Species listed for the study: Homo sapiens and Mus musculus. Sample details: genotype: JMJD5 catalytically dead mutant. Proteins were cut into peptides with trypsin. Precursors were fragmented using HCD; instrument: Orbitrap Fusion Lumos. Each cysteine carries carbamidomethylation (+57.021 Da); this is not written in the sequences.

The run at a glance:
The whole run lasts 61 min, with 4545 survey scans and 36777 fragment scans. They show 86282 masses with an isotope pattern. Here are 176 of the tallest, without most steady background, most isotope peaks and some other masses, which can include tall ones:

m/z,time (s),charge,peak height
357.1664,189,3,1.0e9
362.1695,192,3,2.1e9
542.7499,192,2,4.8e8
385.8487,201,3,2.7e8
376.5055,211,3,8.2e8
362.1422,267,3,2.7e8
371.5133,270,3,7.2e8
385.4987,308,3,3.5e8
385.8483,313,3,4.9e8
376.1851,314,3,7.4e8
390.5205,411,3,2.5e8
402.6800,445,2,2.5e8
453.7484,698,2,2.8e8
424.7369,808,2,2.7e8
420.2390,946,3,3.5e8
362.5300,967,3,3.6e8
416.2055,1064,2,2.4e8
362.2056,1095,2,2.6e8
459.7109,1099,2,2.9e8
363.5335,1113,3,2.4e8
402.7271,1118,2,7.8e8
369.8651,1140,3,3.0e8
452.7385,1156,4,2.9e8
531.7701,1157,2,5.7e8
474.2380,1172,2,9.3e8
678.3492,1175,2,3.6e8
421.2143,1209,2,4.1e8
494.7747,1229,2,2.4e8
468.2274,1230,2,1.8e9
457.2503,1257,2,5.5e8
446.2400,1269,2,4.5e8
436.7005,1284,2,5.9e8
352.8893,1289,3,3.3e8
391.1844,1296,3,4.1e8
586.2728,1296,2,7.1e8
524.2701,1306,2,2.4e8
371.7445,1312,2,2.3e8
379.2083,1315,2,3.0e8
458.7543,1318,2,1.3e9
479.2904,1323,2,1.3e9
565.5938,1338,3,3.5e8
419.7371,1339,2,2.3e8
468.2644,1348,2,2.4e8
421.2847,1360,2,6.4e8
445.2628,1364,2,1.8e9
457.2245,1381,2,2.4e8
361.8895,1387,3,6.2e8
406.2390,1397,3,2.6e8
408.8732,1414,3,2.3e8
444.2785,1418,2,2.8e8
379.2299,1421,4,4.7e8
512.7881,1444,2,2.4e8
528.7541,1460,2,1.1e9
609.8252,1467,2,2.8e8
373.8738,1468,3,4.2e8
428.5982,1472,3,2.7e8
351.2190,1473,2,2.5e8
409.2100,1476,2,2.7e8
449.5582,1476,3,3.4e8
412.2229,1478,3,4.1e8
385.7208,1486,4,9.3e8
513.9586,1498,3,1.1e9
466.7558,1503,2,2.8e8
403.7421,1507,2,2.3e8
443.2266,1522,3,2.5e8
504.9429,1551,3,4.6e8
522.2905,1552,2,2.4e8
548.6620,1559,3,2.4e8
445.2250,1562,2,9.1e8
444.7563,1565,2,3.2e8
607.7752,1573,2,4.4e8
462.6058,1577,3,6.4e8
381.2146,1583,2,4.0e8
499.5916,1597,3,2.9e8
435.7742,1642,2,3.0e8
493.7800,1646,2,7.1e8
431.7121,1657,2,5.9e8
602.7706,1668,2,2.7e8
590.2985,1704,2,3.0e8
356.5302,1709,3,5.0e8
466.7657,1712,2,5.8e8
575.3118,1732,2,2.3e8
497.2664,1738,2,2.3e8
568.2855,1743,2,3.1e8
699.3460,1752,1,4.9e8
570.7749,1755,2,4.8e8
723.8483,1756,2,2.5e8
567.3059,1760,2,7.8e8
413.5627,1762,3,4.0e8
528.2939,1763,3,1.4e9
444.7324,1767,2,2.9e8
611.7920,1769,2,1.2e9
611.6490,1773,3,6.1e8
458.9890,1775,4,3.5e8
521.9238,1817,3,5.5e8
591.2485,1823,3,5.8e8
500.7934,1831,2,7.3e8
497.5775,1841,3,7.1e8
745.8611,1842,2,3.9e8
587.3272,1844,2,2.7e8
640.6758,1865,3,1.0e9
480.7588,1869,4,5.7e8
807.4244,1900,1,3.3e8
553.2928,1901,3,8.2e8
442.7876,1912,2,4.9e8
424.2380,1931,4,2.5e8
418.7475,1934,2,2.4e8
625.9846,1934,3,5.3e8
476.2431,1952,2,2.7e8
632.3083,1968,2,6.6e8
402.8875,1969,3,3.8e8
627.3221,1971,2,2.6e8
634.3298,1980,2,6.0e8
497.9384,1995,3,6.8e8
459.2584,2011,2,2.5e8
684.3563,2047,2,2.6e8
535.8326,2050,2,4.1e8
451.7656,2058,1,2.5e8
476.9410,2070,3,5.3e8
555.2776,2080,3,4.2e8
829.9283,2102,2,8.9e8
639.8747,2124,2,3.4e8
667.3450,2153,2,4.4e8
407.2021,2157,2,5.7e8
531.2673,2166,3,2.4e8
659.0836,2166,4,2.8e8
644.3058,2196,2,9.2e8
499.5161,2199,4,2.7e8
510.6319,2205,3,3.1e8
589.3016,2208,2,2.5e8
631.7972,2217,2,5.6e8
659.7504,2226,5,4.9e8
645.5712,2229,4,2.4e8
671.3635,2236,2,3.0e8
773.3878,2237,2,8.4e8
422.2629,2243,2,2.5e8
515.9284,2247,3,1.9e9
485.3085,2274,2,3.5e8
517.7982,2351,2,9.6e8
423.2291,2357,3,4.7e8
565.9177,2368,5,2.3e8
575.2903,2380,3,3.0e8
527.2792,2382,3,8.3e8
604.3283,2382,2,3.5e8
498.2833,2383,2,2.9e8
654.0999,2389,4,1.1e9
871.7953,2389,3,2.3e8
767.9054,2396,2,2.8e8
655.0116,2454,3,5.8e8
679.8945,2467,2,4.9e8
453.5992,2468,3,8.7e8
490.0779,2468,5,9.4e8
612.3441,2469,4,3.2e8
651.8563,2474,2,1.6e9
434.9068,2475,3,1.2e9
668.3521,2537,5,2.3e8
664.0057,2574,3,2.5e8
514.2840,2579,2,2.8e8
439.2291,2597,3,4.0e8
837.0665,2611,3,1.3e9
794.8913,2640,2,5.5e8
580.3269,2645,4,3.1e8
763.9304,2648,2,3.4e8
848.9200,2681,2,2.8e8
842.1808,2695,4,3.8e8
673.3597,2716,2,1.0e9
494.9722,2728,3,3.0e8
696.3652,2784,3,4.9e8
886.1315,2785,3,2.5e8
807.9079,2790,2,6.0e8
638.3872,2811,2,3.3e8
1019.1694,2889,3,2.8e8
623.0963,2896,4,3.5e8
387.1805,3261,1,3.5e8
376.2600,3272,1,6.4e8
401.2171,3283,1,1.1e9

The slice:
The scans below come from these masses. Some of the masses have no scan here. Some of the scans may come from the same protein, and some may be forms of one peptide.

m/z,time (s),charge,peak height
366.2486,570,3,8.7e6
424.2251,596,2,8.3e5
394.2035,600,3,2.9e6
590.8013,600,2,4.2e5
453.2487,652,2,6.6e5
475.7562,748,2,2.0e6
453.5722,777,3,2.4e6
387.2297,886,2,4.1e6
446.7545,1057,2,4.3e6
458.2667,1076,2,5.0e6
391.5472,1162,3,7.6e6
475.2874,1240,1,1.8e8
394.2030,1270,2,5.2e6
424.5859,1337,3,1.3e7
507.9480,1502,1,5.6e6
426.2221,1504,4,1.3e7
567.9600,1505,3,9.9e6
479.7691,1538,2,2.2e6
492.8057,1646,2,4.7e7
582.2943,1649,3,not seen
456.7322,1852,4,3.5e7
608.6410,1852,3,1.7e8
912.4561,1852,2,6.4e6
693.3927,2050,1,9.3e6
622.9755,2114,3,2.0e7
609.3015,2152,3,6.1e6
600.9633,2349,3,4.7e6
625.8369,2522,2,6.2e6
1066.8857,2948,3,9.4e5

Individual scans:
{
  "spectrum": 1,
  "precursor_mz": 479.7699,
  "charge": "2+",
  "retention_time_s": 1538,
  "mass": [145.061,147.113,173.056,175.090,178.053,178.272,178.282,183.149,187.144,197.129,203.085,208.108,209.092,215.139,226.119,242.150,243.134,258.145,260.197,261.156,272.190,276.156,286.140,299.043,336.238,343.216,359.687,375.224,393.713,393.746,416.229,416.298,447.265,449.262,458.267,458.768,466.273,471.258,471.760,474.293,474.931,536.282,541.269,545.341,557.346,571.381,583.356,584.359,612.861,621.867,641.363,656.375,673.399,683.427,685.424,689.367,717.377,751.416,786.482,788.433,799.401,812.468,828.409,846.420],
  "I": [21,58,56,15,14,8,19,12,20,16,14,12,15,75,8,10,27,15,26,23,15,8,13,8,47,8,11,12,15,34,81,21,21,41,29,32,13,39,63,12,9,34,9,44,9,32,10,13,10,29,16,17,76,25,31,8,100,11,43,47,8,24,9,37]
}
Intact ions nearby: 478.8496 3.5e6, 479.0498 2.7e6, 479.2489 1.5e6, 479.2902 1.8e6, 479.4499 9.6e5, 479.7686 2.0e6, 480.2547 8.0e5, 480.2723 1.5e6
What each peak is: {"y1 +K": 147.113, "y2 +L": 260.197, "y3 +R": 416.298, "y4 +E": 545.341, "y5 +Q": 673.399, "y6 +L": 786.482, "y6^2": 393.746, "b1 +(+43.01)-E": 173.056, "b2 +L": 286.140, "y5-NH3": 656.375, "a1": 145.061, "a2": 258.145, "parent-NH3^2": 471.258}
Peptide candidates:
1. (+43.01)-ELQERLK 45%
2. (+43.01)-EIQERLK 45%
Protein: Eukaryotic translation initiation factor 3 subunit A (EIF3A, Q14152) (or a close relative)

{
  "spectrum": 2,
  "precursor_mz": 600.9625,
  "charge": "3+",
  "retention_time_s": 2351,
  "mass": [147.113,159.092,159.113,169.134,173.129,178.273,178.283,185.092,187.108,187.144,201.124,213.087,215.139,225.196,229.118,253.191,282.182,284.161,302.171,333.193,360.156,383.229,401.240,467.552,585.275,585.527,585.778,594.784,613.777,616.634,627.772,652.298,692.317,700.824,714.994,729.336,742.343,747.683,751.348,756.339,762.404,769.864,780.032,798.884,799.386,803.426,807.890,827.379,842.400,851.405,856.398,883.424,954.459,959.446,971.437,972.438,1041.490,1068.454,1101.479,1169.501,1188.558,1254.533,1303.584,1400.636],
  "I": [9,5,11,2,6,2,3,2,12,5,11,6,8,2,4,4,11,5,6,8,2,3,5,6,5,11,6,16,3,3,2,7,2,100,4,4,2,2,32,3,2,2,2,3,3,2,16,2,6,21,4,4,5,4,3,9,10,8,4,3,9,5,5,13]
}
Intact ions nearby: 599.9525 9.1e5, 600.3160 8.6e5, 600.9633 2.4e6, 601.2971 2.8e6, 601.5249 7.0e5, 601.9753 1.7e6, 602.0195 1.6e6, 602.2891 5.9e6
What each peak is: {"y1 +K": 147.113, "y2 +W": 333.193, "y6": 883.424, "y7 +A": 954.459, "y8 +S": 1041.490, "y9 +F": 1188.558, "y9^2": 594.784, "y10 +D": 1303.584, "y10^2": 652.298, "y11 +P": 1400.636, "y11^2": 700.824, "y12^2 +T": 751.348, "y13^2 +L": 807.890, "y14^2 +S": 851.405, "b2 +VS": 187.108, "b4 +LT": 401.240, "y9-H2O^2": 585.778, "y11-NH3^2": 692.317, "y12-H2O^2": 742.343, "y13-H2O^2": 798.884, "y14-H2O^2": 842.400, "b3-H2O": 282.182, "b4-H2O": 383.229, "a2": 159.113, "internal-SL-CO": 173.129, "internal-PD-CO": 185.092, "internal-LT-CO": 187.144, "internal-SL": 201.124, "internal-PD": 213.087, "internal-LT": 215.139, "internal-SLT-H2O": 284.161, "internal-SLT": 302.171, "internal-PDF": 360.156, "Imm-W": 159.092, "y13-H2O^2+i": 799.386}
Peptide candidates:
1. VSLTPDFSACRAYWK 99%
Protein: Putative ribosome-binding factor A, mitochondrial (RBFA, Q8N0V3)

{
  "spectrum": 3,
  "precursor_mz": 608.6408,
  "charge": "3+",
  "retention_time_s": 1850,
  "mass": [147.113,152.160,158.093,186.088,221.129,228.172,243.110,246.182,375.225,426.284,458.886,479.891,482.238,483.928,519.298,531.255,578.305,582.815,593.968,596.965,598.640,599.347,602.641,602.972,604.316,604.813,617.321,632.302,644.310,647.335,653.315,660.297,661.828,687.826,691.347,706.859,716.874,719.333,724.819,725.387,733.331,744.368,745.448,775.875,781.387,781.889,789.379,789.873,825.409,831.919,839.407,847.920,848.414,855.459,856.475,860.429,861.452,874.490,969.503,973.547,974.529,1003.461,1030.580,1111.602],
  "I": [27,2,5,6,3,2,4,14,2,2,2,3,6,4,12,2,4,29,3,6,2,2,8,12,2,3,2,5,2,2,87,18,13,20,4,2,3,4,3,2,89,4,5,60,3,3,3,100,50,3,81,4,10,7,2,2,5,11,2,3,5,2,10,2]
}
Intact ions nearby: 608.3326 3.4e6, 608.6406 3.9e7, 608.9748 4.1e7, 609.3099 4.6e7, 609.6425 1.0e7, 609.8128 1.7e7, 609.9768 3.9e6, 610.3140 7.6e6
What each peak is: {"y1 +K": 147.113, "y2 +V": 246.182, "y4 +CL": 519.298, "y6 +GD": 691.347, "y8 +GL": 861.452, "y10^2 +FR": 582.815, "y11^2 +E": 647.335, "y12^2 +R": 725.387, "b5": 531.255, "b6 +E": 660.297, "b8^2 +FR": 482.238, "b12^2": 653.315, "b13^2 +C": 733.331, "b14^2 +L": 789.873, "b15^2 +V": 839.407, "y2-H2O": 228.172, "y12-NH3^2": 716.874, "y14-NH3^2": 831.919, "y15-NH3^2": 860.429, "b9-NH3": 1003.461, "b12-H2O^2": 644.310, "b13-NH3^2": 724.819, "a6": 632.302, "parent-H2O^3": 602.641, "parent-NH3^3": 602.972}
Peptide candidates:
1. SGTEREFRGLGDCLVK 99%
Protein: ADP/ATP translocase 3 (SLC25A6, P12236)

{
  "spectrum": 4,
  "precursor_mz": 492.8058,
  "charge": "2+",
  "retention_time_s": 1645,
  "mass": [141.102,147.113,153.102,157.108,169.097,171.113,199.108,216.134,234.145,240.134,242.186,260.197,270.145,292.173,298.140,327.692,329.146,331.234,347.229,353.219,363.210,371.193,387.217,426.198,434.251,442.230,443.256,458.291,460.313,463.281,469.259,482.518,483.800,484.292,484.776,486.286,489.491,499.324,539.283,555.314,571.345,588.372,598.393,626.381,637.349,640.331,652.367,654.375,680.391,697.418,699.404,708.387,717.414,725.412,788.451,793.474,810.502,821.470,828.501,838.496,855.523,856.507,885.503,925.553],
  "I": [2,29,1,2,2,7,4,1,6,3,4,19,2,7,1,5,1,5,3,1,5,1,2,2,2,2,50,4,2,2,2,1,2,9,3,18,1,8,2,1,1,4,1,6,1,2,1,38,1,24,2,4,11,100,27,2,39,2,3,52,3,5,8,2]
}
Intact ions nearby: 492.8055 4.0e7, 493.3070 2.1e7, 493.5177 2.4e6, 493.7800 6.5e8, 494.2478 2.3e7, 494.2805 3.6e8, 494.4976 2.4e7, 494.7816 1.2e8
What each peak is: {"y1 +K": 147.113, "y2 +L": 260.197, "y3 +A": 331.234, "y5 +PA": 499.324, "y6 +V": 598.393, "y8 +MV": 828.501, "b3 +RMV": 387.217, "b4 +V": 486.286, "b5^2 +P": 292.173, "b6 +A": 654.375, "b6^2": 327.692, "b7 +A": 725.412, "b7^2": 363.210, "b8 +L": 838.496, "y2-H2O": 242.186, "b4-NH3": 469.259, "b6-NH3": 637.349, "b7-NH3": 708.387, "b8-NH3": 821.470, "a4": 458.291, "a6": 626.381, "a7": 697.418, "a8": 810.502, "parent-H2O^2": 483.800, "parent-NH3^2": 484.292, "internal-PA-CO": 141.102, "internal-PA": 169.097, "internal-PAA": 240.134, "internal-PAAL": 353.219}
Peptide candidates:
1. RMVVPAALK 99%
Protein: Large ribosomal subunit protein uL13 (RPL13A, P40429) (or a close relative)
Likely co-fragmented peptide: TPAEQLLSK, 2+, precursor 493.78. Ions: b2 199.108, y2 234.145, b3 270.145, y3 347.229, y4 460.313, y5 588.372, b6 640.331, y6 717.414, y7 788.451, y8 885.503

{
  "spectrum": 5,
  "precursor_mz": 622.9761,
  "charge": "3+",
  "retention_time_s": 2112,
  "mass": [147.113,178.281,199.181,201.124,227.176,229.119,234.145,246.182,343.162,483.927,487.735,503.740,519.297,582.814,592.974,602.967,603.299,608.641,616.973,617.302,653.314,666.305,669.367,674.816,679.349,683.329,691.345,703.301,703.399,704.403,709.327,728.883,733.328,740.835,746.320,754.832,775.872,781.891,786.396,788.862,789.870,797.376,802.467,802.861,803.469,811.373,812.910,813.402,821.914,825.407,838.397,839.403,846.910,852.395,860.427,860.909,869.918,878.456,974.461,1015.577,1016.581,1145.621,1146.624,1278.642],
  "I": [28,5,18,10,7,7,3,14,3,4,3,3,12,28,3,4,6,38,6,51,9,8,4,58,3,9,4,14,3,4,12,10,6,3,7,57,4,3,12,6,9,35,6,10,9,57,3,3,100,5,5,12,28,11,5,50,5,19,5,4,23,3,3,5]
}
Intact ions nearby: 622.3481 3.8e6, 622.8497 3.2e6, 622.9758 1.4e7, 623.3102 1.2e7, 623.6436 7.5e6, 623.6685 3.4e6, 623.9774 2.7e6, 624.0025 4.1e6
Against scan 3, this peptide measures about 43.01 Da heavier. The peaks in common include that scan's y1, y2, y4, y6 and y10^2. Shifted by that mass, divided by the ion's charge: that scan's b6 to 703.301, b8^2 to 503.740, b12^2 to 674.816, b13^2 to 754.832, b14^2 to 811.373.
What each peak is: {"y1 +K": 147.113, "y2 +V": 246.182, "y4 +CL": 519.297, "y6 +GD": 691.345, "y10^2": 582.814, "b6": 703.301, "b8^2 +FR": 503.740, "b11^2 +GLG": 617.302, "b12^2 +D": 674.816, "b13^2 +C": 754.832, "b14^2 +L": 811.373, "b15^2 +V": 860.909, "y15-NH3^2": 860.427, "b12-NH3^2": 666.305, "b13-NH3^2": 746.320, "b14-NH3^2": 802.861, "b15-NH3^2": 852.395, "parent-H2O^3": 616.973, "internal-GLGD": 343.162}
Peptide candidates:
1. (+43.01)-SGTEREFRGLGDCLVK 80%
Protein: ADP/ATP translocase 3 (SLC25A6, P12236), if the peptide is right

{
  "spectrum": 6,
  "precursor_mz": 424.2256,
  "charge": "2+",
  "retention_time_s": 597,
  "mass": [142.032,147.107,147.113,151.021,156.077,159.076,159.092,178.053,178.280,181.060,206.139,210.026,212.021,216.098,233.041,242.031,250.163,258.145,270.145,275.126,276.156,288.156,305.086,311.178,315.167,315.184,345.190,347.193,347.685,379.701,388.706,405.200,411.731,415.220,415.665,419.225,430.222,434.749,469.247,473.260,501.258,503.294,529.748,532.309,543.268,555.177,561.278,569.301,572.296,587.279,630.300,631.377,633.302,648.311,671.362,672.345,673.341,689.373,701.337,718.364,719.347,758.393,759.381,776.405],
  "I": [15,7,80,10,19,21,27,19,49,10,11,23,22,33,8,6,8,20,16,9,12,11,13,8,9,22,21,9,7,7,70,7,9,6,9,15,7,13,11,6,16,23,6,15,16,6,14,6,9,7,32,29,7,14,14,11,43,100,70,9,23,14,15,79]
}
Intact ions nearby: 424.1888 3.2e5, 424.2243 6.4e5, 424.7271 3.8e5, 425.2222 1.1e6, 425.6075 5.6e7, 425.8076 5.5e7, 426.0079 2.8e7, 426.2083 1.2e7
What each peak is: {"y1 +K": 147.113, "y2 +E": 276.156, "y3 +A": 347.193, "y4 +R": 503.294, "y5 +W": 689.373, "y5^2": 345.190, "y6 +S": 776.405, "y6^2": 388.706, "b2 +AS": 159.076, "b4 +WR": 501.258, "b5 +A": 572.296, "b6 +E": 701.337, "y2-H2O": 258.145, "y5-H2O": 671.362, "y5-NH3": 672.345, "y6-H2O": 758.393, "y6-NH3": 759.381, "y6-H2O^2": 379.701, "a4": 473.260, "a6": 673.341, "parent-H2O^2": 415.220, "internal-SWR": 430.222, "internal-WRAE": 543.268, "Imm-W": 159.092}
Peptide candidates:
1. ASWRAEK 99%
Protein: Eukaryotic translation initiation factor 3 subunit A (EIF3A, Q14152)
Likely co-fragmented peptide: SQVISNAK, 2+, precursor 423.74. Ions: b2 216.098, b3 315.167, y4 419.225, y5 532.309, y6 631.377

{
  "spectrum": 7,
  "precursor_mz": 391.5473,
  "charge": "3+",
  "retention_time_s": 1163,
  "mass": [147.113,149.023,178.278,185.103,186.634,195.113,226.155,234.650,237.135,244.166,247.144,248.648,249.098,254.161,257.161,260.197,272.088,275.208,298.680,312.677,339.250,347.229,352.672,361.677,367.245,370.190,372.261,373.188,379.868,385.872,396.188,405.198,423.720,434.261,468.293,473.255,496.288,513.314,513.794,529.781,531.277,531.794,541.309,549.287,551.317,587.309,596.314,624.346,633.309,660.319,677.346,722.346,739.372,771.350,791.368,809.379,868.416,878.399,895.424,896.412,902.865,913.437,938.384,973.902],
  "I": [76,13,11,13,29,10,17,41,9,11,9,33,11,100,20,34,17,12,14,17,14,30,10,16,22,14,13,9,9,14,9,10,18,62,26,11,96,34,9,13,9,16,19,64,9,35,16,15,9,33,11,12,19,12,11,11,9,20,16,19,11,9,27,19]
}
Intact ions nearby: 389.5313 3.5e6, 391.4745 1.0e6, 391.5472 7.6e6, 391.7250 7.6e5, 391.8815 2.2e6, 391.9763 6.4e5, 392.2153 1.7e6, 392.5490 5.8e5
What each peak is: {"y1 +K": 147.113, "y2 +L": 260.197, "y3 +S": 347.229, "y4 +S": 434.261, "y5 +D": 549.287, "y6 +Q": 677.346, "b2 +PR": 254.161, "b3 +L": 367.245, "b4 +E": 496.288, "b4^2": 248.648, "b5 +Q": 624.346, "b5^2": 312.677, "b6 +D": 739.372, "b6^2": 370.190, "b8 +SS": 913.437, "y5-H2O": 531.277, "y6-NH3": 660.319, "y9-NH3^2": 529.781, "b2-NH3": 237.135, "b6-NH3": 722.346, "b6-NH3^2": 361.677, "b7-NH3": 809.379, "b8-H2O": 895.424, "b8-NH3": 896.412, "a3": 339.250, "a4": 468.293, "parent-NH3^3": 385.872}
Peptide candidates:
1. PRLEQDSSLK 99%
Protein: Putative ribosome-binding factor A, mitochondrial (RBFA, Q8N0V3)

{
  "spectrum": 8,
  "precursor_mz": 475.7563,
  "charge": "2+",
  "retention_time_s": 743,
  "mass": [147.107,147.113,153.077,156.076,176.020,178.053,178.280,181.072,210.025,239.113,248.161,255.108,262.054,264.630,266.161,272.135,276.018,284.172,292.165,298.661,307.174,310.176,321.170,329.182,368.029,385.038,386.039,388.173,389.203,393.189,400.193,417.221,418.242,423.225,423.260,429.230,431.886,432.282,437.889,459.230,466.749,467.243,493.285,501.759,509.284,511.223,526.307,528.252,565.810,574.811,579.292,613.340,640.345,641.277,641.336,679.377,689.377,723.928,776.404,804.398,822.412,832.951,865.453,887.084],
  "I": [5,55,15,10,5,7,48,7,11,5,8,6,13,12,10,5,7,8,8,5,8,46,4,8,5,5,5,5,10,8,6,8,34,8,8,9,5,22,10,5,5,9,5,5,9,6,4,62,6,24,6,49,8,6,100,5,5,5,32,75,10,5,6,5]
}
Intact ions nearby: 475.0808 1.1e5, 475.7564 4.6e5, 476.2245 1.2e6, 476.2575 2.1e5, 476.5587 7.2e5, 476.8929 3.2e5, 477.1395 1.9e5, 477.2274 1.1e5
What each peak is: {"y1 +K": 147.113, "y2 +Y": 310.176, "y3 +L": 423.260, "y5 +QQ": 679.377, "y6^2 +R": 418.242, "b2 +DR": 272.135, "b3 +Q": 400.193, "b4 +Q": 528.252, "b4^2": 264.630, "b5 +L": 641.336, "b5^2": 321.170, "b6 +Y": 804.398, "y2-H2O": 292.165, "b2-NH3": 255.108, "b4-NH3": 511.223, "a5": 613.340, "a6": 776.404, "parent-H2O^2": 466.749, "parent-NH3^2": 467.243, "internal-RQQL": 526.307}
Peptide candidates:
1. DRQQLYK 99%
Protein: Cleavage stimulation factor subunit 1 (CSTF1, Q05048)

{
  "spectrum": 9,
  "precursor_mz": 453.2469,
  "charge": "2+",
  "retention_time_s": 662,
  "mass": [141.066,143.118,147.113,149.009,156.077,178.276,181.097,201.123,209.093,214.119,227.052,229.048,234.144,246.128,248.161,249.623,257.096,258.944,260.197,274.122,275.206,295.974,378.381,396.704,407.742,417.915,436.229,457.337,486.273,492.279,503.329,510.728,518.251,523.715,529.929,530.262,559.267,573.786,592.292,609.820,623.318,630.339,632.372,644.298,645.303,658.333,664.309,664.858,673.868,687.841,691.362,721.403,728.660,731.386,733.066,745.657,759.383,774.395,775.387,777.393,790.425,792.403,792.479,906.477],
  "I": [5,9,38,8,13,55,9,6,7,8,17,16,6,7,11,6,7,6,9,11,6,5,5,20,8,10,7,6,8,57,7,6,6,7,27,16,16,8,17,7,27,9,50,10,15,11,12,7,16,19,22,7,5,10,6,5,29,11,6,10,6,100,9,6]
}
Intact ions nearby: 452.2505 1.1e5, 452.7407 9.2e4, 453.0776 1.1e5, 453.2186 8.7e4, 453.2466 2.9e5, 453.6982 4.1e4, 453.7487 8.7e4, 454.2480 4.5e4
What each peak is: {"y1 +K": 147.113, "y2 +T": 248.161, "y4 +RV": 503.329, "y5 +E": 632.372, "y6 +C": 792.403, "y6^2": 396.704, "b2 +LC": 274.122, "b4 +ER": 559.267, "b5 +V": 658.333, "b6 +T": 759.383, "y6-H2O": 774.395, "a2": 246.128, "a5": 630.339, "a6": 731.386}
Peptide candidates:
1. LCERVTK 99%
Protein: Eukaryotic translation initiation factor 3 subunit A (EIF3A, Q14152)

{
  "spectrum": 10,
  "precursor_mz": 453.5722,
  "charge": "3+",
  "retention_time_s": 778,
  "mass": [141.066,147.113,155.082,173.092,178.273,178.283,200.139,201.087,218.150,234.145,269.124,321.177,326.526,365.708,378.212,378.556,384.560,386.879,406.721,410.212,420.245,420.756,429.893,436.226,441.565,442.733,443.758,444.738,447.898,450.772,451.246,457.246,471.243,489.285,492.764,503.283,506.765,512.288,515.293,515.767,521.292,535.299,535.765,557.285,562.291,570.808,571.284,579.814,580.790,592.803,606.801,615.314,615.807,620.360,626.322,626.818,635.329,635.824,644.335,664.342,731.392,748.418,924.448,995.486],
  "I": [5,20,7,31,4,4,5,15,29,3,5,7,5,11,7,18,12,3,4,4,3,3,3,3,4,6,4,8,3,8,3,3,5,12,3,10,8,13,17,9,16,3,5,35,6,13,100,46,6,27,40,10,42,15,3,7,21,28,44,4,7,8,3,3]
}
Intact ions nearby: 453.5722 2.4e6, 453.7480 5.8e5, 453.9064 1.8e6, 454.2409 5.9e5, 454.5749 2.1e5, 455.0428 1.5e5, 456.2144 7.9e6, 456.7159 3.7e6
What each peak is: {"y1 +K": 147.113, "y2 +A": 218.150, "y7^2": 450.772, "y8^2 +E": 515.293, "y9^2 +E": 579.814, "y9^3": 386.879, "y10^2 +E": 644.335, "y10^3": 429.893, "b2 +AE": 201.087, "b7^2": 442.733, "b8^2 +Q": 506.765, "b9^2 +E": 571.284, "b10^2 +A": 606.801, "y2-H2O": 200.139, "y4-H2O": 457.246, "y9-H2O^2": 570.808, "y10-H2O^2": 635.329, "y10-NH3^2": 635.824, "b8-NH3": 995.486, "a2": 173.092, "parent-NH3^3": 447.898}
Peptide candidates:
1. AEEERLRQEAK 99%
Protein: Eukaryotic translation initiation factor 3 subunit A (EIF3A, Q14152)

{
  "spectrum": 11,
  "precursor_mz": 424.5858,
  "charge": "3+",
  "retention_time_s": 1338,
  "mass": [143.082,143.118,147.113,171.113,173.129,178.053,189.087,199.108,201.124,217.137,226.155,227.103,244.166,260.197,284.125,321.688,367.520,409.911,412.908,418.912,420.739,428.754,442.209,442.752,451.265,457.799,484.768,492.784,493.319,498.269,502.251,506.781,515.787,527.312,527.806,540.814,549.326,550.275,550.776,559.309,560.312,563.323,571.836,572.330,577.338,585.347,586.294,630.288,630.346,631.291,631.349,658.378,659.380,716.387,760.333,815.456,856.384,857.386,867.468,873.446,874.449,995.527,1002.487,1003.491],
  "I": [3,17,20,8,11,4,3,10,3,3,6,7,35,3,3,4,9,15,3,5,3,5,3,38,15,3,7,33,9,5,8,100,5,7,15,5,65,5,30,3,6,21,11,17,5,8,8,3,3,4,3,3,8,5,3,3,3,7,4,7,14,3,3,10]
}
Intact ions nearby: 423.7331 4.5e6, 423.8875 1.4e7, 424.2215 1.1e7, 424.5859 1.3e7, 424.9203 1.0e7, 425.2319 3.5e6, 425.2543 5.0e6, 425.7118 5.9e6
What each peak is: {"y1 +K": 147.113, "y2 +I": 260.197, "b2 +TV": 201.124, "b5^2 +RER": 321.688, "b7^2 +LE": 442.752, "b8^2 +Q": 506.781, "b9^2 +I": 563.323, "y8-H2O^2": 527.312, "y8-NH3^2": 527.806, "y9-NH3^2": 577.338, "b7-NH3": 867.468, "b8-NH3": 995.527, "b8-NH3^2": 498.269, "a2": 173.129, "parent-NH3^3": 418.912}
Peptide candidates:
1. TVRERLEQIK 99%
Protein: Eukaryotic translation initiation factor 3 subunit A (EIF3A, Q14152)
Likely co-fragmented peptide: VAPEGWKEEPK, 3+, precursor 423.89. Ions: b2 171.113, y2 244.166, y4 502.251, y5 630.346, y7 873.446, y8 1002.487

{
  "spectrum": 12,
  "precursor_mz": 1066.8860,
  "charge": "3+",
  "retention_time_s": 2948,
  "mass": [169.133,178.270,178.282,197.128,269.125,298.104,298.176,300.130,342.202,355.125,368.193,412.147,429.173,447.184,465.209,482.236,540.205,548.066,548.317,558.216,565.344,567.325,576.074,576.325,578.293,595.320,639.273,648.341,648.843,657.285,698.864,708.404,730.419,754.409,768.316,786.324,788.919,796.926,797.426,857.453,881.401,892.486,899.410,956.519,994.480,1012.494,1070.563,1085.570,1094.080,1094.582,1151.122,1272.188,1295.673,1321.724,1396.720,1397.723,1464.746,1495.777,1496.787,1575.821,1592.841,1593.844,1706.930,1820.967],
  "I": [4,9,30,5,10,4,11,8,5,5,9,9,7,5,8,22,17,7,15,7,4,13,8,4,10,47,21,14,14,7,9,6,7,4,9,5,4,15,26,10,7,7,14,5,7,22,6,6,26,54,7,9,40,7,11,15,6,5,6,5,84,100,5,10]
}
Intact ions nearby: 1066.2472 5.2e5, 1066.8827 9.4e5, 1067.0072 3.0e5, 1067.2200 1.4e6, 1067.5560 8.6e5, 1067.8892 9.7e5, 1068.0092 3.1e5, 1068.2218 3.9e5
What each peak is: {"y4": 565.344, "y6 +YE": 857.453, "y7 +V": 956.519, "y8 +N": 1070.563, "y10 +PQ": 1295.673, "y10^2": 648.341, "y11 +T": 1396.720, "y11^2": 698.864, "y12 +V": 1495.777, "y13 +P": 1592.841, "y13^2": 796.926, "y19^2": 1094.080, "b6": 558.216, "b7 +V": 657.285, "b8 +E": 786.324, "b9 +L": 899.410, "b10 +I": 1012.494, "y4-NH3": 548.317, "y13-NH3": 1575.821, "y19-NH3^2": 1085.570, "b3-H2O": 298.104, "b4-H2O": 355.125, "b5-H2O": 412.147, "b6-H2O": 540.205, "b7-H2O": 639.273, "b8-H2O": 768.316, "b9-H2O": 881.401, "b10-H2O": 994.480, "internal-PV-CO": 169.133, "internal-PV": 197.128, "internal-PNG": 269.125, "internal-PVT": 298.176, "internal-GGGQ": 300.130, "internal-VEL": 342.202, "internal-PNGV": 368.193, "internal-PNGVN": 482.236, "internal-PNGVNI": 595.320, "y10^2+i": 648.843, "y13^2+i": 797.426, "y19^2+i": 1094.582, "y11+i": 1397.723, "y12+i": 1496.787, "y13+i": 1593.844}
Peptide candidates:
1. EEGGGQVELIPNGVNIPVTPQNVYEYVRK 90%
Protein: E3 ubiquitin-protein ligase UBR5 (UBR5, O95071)

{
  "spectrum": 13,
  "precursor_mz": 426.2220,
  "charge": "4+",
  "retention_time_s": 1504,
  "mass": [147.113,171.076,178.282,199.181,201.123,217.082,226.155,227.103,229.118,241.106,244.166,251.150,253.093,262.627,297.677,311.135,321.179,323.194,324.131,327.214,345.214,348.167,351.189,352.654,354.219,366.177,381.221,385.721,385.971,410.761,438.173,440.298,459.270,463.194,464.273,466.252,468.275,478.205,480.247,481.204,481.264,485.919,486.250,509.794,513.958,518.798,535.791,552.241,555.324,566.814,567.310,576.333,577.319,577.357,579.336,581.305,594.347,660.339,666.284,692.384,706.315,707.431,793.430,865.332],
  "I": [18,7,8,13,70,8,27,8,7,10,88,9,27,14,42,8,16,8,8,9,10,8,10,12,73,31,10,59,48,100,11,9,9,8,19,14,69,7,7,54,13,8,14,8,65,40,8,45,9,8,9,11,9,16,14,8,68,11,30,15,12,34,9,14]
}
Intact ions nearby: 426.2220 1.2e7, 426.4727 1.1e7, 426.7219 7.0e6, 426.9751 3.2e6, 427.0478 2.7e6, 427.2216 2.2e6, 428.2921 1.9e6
What each peak is: {"y1 +K": 147.113, "y2 +P": 244.166, "y3 +H": 381.221, "y5 +GR": 594.347, "y5^2": 297.677, "y6 +I": 707.431, "y6^2": 354.219, "y7^2 +L": 410.761, "y8^2 +D": 468.275, "y9^2 +T": 518.798, "b2 +DL": 229.118, "b3 +H": 366.177, "b4 +D": 481.204, "b4^2": 241.106, "b5 +A": 552.241, "b6 +N": 666.284, "y2-H2O": 226.155, "y5-NH3": 577.319, "y8-H2O^2": 459.270, "y9-H2O^2": 509.794, "y10-H2O^2": 566.814, "y10-NH3^2": 567.310, "y12-NH3^2": 660.339, "b3-H2O": 348.167, "b4-H2O": 463.194, "b8-NH3": 865.332, "a2": 201.123, "internal-TD": 217.082, "internal-LH": 251.150, "internal-HD": 253.093, "internal-HDA": 324.131, "internal-IGR": 327.214, "internal-GRH": 351.189, "internal-HDAN": 438.173, "internal-LIGR": 440.298, "internal-IGRH": 464.273}
Peptide candidates:
1. DLHDANTDLIGRHPK 99%
Protein: Monocarboxylate transporter 1 (SLC16A1, P53985)

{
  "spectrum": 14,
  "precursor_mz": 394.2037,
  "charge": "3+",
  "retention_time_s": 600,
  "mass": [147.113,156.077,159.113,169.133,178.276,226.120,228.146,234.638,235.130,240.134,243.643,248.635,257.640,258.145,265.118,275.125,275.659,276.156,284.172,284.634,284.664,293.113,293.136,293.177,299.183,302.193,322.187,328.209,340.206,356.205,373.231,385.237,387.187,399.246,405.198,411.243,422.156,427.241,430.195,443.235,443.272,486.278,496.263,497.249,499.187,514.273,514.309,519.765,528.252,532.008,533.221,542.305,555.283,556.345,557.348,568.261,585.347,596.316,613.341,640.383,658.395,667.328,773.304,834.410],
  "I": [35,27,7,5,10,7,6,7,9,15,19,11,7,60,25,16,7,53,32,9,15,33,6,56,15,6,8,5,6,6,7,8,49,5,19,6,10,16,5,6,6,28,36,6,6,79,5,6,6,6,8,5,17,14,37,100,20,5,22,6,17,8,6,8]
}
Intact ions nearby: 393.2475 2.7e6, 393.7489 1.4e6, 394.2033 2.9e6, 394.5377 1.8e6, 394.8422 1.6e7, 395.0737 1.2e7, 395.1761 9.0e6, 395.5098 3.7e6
What each peak is: {"y1 +K": 147.113, "y2 +E": 276.156, "y3 +E": 405.198, "y4 +Y": 568.261, "y4^2": 284.634, "y5 +V": 667.328, "y8^2 +RQS": 519.765, "y9^2 +A": 555.283, "b3 +AAR": 299.183, "b4 +Q": 427.241, "b5 +S": 514.273, "b5^2": 257.640, "b6 +V": 613.341, "y2-H2O": 258.145, "y3-H2O": 387.187, "b5-H2O": 496.263, "b5-NH3": 497.249, "b5-H2O^2": 248.635, "b6-NH3": 596.316, "a4": 399.246, "a5": 486.278, "a6": 585.347, "internal-AR": 228.146, "internal-YE-CO": 265.118, "internal-YE": 293.113, "internal-ARQ": 356.205, "internal-YEE": 422.156, "internal-ARQS": 443.235}
Peptide candidates:
1. AARQSVYEEK 99%
Protein: Eukaryotic translation initiation factor 3 subunit A (EIF3A, Q14152)

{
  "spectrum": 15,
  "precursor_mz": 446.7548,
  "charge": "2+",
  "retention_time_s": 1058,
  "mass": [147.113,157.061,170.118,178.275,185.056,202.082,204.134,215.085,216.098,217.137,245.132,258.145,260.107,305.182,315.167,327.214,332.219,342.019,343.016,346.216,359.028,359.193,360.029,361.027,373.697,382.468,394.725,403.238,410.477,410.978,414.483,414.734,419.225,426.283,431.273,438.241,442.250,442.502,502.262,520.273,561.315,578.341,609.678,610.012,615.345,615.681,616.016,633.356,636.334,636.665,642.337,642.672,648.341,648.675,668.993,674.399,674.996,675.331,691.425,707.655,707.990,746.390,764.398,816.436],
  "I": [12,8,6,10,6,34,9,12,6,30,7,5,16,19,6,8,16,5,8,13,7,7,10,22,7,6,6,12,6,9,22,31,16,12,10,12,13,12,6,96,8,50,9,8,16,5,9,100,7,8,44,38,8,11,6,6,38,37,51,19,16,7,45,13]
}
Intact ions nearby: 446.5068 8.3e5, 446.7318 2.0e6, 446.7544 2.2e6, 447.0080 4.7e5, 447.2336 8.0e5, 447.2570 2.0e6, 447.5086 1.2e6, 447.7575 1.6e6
What each peak is: {"y1 +K": 147.113, "y3 +RQ": 431.273, "y4 +F": 578.341, "y5 +L": 691.425, "y5^2": 346.216, "y6^2 +N": 403.238, "b2 +SN": 202.082, "b3 +L": 315.167, "b6 +FRQ": 746.390, "b6^2": 373.697, "y2-NH3": 258.145, "y4-NH3": 561.315, "y5-NH3": 674.399, "y6-NH3^2": 394.725, "b2-NH3": 185.056, "parent-NH3^2": 438.241}
Peptide candidates:
1. SNLFRQK 99%
Protein: Zinc finger protein 589 (ZNF589, Q86UQ0)

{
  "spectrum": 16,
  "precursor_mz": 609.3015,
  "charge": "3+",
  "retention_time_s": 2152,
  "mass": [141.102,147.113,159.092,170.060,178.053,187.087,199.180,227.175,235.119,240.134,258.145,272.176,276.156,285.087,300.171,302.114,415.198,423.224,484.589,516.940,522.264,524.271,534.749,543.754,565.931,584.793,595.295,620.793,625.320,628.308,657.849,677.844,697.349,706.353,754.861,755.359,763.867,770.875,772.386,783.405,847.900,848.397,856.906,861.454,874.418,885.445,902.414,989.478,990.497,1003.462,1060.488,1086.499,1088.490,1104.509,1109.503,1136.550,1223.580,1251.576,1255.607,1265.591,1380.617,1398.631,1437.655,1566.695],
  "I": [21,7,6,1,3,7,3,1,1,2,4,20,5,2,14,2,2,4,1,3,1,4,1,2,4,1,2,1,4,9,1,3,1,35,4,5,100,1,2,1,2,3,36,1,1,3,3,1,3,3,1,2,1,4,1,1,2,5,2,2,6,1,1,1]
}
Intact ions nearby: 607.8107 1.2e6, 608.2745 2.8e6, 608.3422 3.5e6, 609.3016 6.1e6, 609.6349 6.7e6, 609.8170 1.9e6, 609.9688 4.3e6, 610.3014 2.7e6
What each peak is: {"y1 +K": 147.113, "y2 +E": 276.156, "y3 +F": 423.224, "y4 +T": 524.271, "y5 +T": 625.320, "y9^2": 584.793, "y10 +S": 1255.607, "y10^2": 628.308, "y11^2 +V": 677.844, "y12^2 +G": 706.353, "y13^2 +D": 763.867, "y14^2 +W": 856.906, "b2 +LW": 300.171, "b3 +D": 415.198, "b9": 1088.490, "y2-H2O": 258.145, "y12-H2O^2": 697.349, "y13-H2O^2": 754.861, "y13-NH3^2": 755.359, "y14-H2O^2": 847.900, "y14-NH3^2": 848.397, "a2": 272.176, "internal-WD": 302.114, "Imm-W": 159.092}
Peptide candidates:
1. LWDGVSNRCITTFEK 99%
Protein: Cleavage stimulation factor subunit 1 (CSTF1, Q05048)

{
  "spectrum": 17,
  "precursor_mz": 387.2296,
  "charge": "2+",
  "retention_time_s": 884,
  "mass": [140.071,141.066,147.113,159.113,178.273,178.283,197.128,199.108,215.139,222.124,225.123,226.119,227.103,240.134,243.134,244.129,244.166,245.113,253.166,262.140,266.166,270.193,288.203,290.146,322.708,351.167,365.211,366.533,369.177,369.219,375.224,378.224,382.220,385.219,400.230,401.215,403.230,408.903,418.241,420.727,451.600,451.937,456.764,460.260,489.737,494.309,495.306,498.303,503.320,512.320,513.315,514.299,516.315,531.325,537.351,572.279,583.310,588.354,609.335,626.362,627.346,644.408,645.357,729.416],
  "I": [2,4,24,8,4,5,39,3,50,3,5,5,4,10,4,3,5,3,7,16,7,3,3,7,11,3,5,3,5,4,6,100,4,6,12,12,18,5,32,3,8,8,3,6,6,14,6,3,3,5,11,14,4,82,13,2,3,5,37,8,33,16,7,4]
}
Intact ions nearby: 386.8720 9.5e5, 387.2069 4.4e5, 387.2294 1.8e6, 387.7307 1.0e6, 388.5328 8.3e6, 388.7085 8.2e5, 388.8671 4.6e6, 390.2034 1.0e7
What each peak is: {"y1 +K": 147.113, "y4 +AGQ": 403.230, "y5 +I": 516.315, "b6": 627.346, "y4-H2O": 385.219, "b2-H2O": 240.134, "b6-H2O": 609.335, "parent-H2O^2": 378.224}
Peptide candidates:
1. (+43.01)-TLIAGQK 60%
Protein: E3 ubiquitin-protein ligase UBR5 (UBR5, O95071), if the peptide is right

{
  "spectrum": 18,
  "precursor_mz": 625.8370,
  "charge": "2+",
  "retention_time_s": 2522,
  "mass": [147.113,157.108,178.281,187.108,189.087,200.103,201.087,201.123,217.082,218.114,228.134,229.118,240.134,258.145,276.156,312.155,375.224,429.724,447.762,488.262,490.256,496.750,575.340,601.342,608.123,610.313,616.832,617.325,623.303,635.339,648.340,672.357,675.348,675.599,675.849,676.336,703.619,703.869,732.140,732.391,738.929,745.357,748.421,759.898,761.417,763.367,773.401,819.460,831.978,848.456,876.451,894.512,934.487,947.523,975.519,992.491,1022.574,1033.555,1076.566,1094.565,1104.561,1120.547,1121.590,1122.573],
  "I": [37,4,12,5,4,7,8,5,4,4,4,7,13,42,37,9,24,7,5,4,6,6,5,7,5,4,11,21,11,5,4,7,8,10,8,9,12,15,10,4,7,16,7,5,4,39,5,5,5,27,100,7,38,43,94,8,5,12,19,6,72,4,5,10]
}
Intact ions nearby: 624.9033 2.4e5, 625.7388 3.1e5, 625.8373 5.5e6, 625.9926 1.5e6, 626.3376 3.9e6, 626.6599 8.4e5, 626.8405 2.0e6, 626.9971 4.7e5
What each peak is: {"y1 +K": 147.113, "y2 +E": 276.156, "y3 +V": 375.224, "y5 +SI": 575.340, "y6 +W": 761.417, "y8 +WF": 1094.565, "b3 +RWF": 490.256, "b4 +W": 676.336, "b5 +S": 763.367, "b6 +I": 876.451, "b7 +V": 975.519, "b7^2": 488.262, "b8 +E": 1104.561, "y2-H2O": 258.145, "b5-H2O": 745.357, "b6-H2O^2": 429.724, "a4": 648.340, "a6": 848.456, "a7": 947.523, "a8": 1076.566, "parent-H2O^2": 616.832, "parent-NH3^2": 617.325, "internal-SI": 201.123, "internal-VE": 229.118}
Peptide candidates:
1. RWFWSIVEK 99%
Protein: E3 ubiquitin-protein ligase UBR5 (UBR5, O95071)
Likely co-fragmented peptide: TPLPPELADVQA, 2+, precursor 625.83. Ions: y2 218.114, b6 635.339, b7 748.421, b8 819.460, b9 934.487, b10 1033.555

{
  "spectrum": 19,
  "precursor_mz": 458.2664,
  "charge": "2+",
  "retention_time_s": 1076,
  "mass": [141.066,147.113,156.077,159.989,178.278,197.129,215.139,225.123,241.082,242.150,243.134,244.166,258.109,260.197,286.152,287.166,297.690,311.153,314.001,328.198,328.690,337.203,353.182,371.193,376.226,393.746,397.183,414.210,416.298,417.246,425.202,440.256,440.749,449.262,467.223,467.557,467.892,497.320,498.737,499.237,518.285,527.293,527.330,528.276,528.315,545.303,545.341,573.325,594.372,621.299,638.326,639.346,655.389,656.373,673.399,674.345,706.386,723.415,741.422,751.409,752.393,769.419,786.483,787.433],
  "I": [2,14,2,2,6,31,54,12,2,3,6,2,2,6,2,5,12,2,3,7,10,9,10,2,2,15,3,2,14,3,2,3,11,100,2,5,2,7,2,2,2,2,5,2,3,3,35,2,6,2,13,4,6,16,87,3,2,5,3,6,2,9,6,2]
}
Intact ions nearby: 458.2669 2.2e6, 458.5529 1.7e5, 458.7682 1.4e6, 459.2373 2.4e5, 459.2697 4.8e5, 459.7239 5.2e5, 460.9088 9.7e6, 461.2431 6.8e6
What each peak is: {"y1 +K": 147.113, "y2 +L": 260.197, "y3 +R": 416.298, "y4 +E": 545.341, "y5 +Q": 673.399, "y5^2": 337.203, "y6 +L": 786.483, "y6^2": 393.746, "b2 +EL": 243.134, "b3 +Q": 371.193, "b6 +ERL": 769.419, "y4-H2O": 527.330, "y4-NH3": 528.315, "y5-H2O": 655.389, "y5-NH3": 656.373, "y5-H2O^2": 328.198, "y5-NH3^2": 328.690, "b2-H2O": 225.123, "b3-H2O": 353.182, "b5-H2O": 638.326, "b6-H2O": 751.409, "b6-NH3": 752.393, "a2": 215.139, "a6": 741.422, "parent-H2O^2": 449.262, "internal-LQ": 242.150, "internal-QE": 258.109, "internal-ER": 286.152, "internal-QER": 414.210, "internal-LQER": 527.293}
Peptide candidates:
1. ELQERLK 95%
Protein: Eukaryotic translation initiation factor 3 subunit A (EIF3A, Q14152) (or a close relative)

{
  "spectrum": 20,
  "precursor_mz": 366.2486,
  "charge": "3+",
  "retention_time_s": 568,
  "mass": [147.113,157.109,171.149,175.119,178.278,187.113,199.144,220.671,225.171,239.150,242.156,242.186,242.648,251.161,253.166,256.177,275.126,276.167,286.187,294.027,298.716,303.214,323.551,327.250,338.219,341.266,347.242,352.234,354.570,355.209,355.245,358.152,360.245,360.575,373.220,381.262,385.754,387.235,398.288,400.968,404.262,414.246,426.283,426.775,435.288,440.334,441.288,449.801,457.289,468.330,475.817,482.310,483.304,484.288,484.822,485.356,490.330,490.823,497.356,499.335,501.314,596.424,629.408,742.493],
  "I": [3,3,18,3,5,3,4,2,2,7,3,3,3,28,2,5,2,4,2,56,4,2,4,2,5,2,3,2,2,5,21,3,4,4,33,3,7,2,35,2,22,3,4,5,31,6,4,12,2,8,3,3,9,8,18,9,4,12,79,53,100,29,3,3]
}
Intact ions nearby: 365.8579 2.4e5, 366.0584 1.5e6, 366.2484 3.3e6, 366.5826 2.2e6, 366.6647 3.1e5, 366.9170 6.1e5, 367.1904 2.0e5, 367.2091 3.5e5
What each peak is: {"y1 +K": 147.113, "y2 +R": 303.214, "y3 +T": 404.262, "y4 +P": 501.314, "y4^2": 251.161, "y5 +K": 629.408, "y6 +L": 742.493, "y7^2 +R": 449.801, "y8^2 +V": 499.335, "b2 +VV": 199.144, "b3 +R": 355.245, "b4 +L": 468.330, "b5 +K": 596.424, "b5^2": 298.716, "b6^2 +P": 347.242, "b8^2 +TR": 475.817, "y2-NH3": 286.187, "y3-NH3": 387.235, "y4-H2O": 483.304, "y4-NH3": 484.288, "y4-H2O^2": 242.156, "y4-NH3^2": 242.648, "y7-NH3^2": 441.288, "y8-H2O^2": 490.330, "y8-NH3^2": 490.823, "b3-NH3": 338.219, "a2": 171.149, "a3": 327.250, "a4": 440.334, "parent-H2O^3": 360.245, "parent-NH3^3": 360.575, "internal-LK": 242.186, "internal-VR": 256.177, "internal-PTR": 355.209, "internal-RLK": 398.288, "internal-VRLK": 497.356}
Peptide candidates:
1. VVRLKPTRK 99%
Protein: Large ribosomal subunit protein uL13 (RPL13A, P40429) (or a close relative)

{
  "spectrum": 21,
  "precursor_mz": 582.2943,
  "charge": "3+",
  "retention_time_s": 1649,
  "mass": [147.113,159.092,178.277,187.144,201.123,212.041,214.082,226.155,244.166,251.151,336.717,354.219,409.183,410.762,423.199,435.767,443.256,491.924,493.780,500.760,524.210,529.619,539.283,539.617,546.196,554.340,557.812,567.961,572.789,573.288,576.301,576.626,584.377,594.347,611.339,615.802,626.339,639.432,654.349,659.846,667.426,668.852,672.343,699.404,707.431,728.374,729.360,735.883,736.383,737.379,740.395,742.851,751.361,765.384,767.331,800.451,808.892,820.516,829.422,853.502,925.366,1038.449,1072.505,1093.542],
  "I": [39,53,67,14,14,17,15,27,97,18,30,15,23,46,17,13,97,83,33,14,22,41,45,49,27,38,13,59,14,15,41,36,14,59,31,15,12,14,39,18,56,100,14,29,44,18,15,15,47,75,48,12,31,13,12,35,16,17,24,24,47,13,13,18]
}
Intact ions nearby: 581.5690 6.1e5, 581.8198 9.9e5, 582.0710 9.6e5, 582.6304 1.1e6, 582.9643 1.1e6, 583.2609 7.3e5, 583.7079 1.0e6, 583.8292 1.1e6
Relative to scan 13, the neutral mass is about 43.00 Da heavier. Recurring here: scan 13's y1, y2, y5, y6, y6^2 and y7^2. Moved by the same mass: that scan's b3 to 409.183, b4 to 524.210.
What each peak is: {"y1 +K": 147.113, "y2 +P": 244.166, "y5 +GRH": 594.347, "y6 +I": 707.431, "y6^2": 354.219, "y7 +L": 820.516, "y7^2": 410.762, "y11^2": 611.339, "y12^2 +D": 668.852, "y13^2 +H": 737.379, "y13^3": 491.924, "y14^3 +L": 529.619, "b3 +(+43.01)-DLH": 409.183, "b4 +D": 524.210, "b8": 925.366, "b9 +L": 1038.449, "b13^2": 751.361, "y2-H2O": 226.155, "y12-H2O^2": 659.846, "y13-H2O^2": 728.374, "b13-NH3^2": 742.851, "parent-NH3^3": 576.626}
Peptide candidates:
1. (+43.01)-DLHDANTDLIGRHPK 80%
Protein: Monocarboxylate transporter 1 (SLC16A1, P53985), if the peptide is right

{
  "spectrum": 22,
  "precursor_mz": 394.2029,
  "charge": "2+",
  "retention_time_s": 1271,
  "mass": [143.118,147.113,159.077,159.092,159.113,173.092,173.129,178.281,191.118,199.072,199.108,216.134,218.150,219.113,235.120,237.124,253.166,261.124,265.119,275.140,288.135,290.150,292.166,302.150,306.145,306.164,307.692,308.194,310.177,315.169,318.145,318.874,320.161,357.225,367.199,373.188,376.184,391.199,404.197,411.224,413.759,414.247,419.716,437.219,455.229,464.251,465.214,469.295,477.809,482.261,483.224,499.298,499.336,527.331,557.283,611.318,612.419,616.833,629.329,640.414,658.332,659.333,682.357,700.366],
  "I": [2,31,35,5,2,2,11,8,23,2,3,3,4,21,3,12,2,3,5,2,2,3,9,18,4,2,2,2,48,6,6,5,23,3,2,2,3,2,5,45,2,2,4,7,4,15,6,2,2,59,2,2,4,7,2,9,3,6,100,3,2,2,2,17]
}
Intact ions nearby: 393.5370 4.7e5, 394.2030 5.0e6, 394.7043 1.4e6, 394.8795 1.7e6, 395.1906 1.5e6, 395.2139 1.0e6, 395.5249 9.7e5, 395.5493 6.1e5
What each peak is: {"y1 +K": 147.113, "y2 +Y": 310.177, "y3 +T": 411.224, "y4 +A": 482.261, "y5 +F": 629.329, "y5^2": 315.169, "y6 +A": 700.366, "b2 +SA": 159.077, "b3 +F": 306.145, "y2-H2O": 292.166, "y4-H2O": 464.251, "y5-H2O": 611.318, "y5-H2O^2": 306.164, "y6-H2O": 682.357, "b3-H2O": 288.135, "internal-AT": 173.092, "internal-AF-CO": 191.118, "internal-AF": 219.113, "internal-TY-CO": 237.124, "internal-TY": 265.119, "internal-AFA": 290.150, "internal-FAT-H2O": 302.150, "internal-FAT": 320.161, "internal-AFAT": 391.199, "internal-FATY": 483.224}
Peptide candidates:
1. SAFATYK 99%
Protein: Isoform 6 of Transcription factor 7-like 2 (TCF7L2, Q9NQB0-6) (or a close relative)

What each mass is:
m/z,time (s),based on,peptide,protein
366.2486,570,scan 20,VVRLKPTRK,RPL13A (or a close relative)
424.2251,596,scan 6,ASWRAEK,EIF3A
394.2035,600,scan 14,AARQSVYEEK,EIF3A
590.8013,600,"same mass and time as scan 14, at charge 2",AARQSVYEEK,EIF3A
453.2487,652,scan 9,LCERVTK,EIF3A
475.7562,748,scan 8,DRQQLYK,CSTF1
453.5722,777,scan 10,AEEERLRQEAK,EIF3A
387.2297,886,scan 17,(+43.01)-TLIAGQK (uncertain),"UBR5, if the peptide is right"
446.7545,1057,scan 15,SNLFRQK,ZNF589
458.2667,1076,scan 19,ELQERLK,EIF3A (or a close relative)
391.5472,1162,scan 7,PRLEQDSSLK,RBFA
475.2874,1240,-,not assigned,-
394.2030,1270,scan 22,SAFATYK,TCF7L2 (or a close relative)
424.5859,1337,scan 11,TVRERLEQIK,EIF3A
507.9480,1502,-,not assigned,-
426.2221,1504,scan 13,DLHDANTDLIGRHPK,SLC16A1
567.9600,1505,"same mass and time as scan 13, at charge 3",DLHDANTDLIGRHPK,SLC16A1
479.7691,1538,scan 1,(+43.01)-ELQERLK (I or L uncertain),EIF3A (or a close relative)
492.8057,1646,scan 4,RMVVPAALK,RPL13A (or a close relative)
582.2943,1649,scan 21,(+43.01)-DLHDANTDLIGRHPK (uncertain),"SLC16A1, if the peptide is right"
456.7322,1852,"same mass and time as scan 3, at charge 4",SGTEREFRGLGDCLVK,SLC25A6
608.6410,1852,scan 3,SGTEREFRGLGDCLVK,SLC25A6
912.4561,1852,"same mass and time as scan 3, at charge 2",SGTEREFRGLGDCLVK,SLC25A6
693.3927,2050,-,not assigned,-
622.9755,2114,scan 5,(+43.01)-SGTEREFRGLGDCLVK (uncertain),"SLC25A6, if the peptide is right"
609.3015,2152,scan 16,LWDGVSNRCITTFEK,CSTF1
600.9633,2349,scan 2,VSLTPDFSACRAYWK,RBFA
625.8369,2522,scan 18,RWFWSIVEK,UBR5
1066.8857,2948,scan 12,EEGGGQVELIPNGVNIPVTPQNVYEYVRK,UBR5

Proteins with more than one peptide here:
- Scans 1, 6, 9, 10, 11, 14 and 19: 6 peptides of Eukaryotic translation initiation factor 3 subunit A (EIF3A, Q14152). These scans cover residues 403-409, 607-617, 635-644, 683-689, 766-775 and 1354-1360 of its 1382 residues. 1 of the peptides could also come from a close relative.
- Scans 2 and 7: 2 peptides of Putative ribosome-binding factor A, mitochondrial (RBFA, Q8N0V3). These scans cover residues 127-141 and 284-293 of its 343 residues.
- Scans 4 and 20: 2 peptides of Large ribosomal subunit protein uL13 (RPL13A, P40429). These scans cover residues 117-134 of its 203 residues. Each could also come from a close relative.
- Scans 8 and 16: 2 peptides of Cleavage stimulation factor subunit 1 (CSTF1, Q05048). These scans cover residues 10-16 and 288-302 of its 431 residues.
- Scans 12 and 18: 2 peptides of E3 ubiquitin-protein ligase UBR5 (UBR5, O95071). These scans cover residues 2609-2637 and 2712-2720 of its 2799 residues. Scan 17 may belong here too.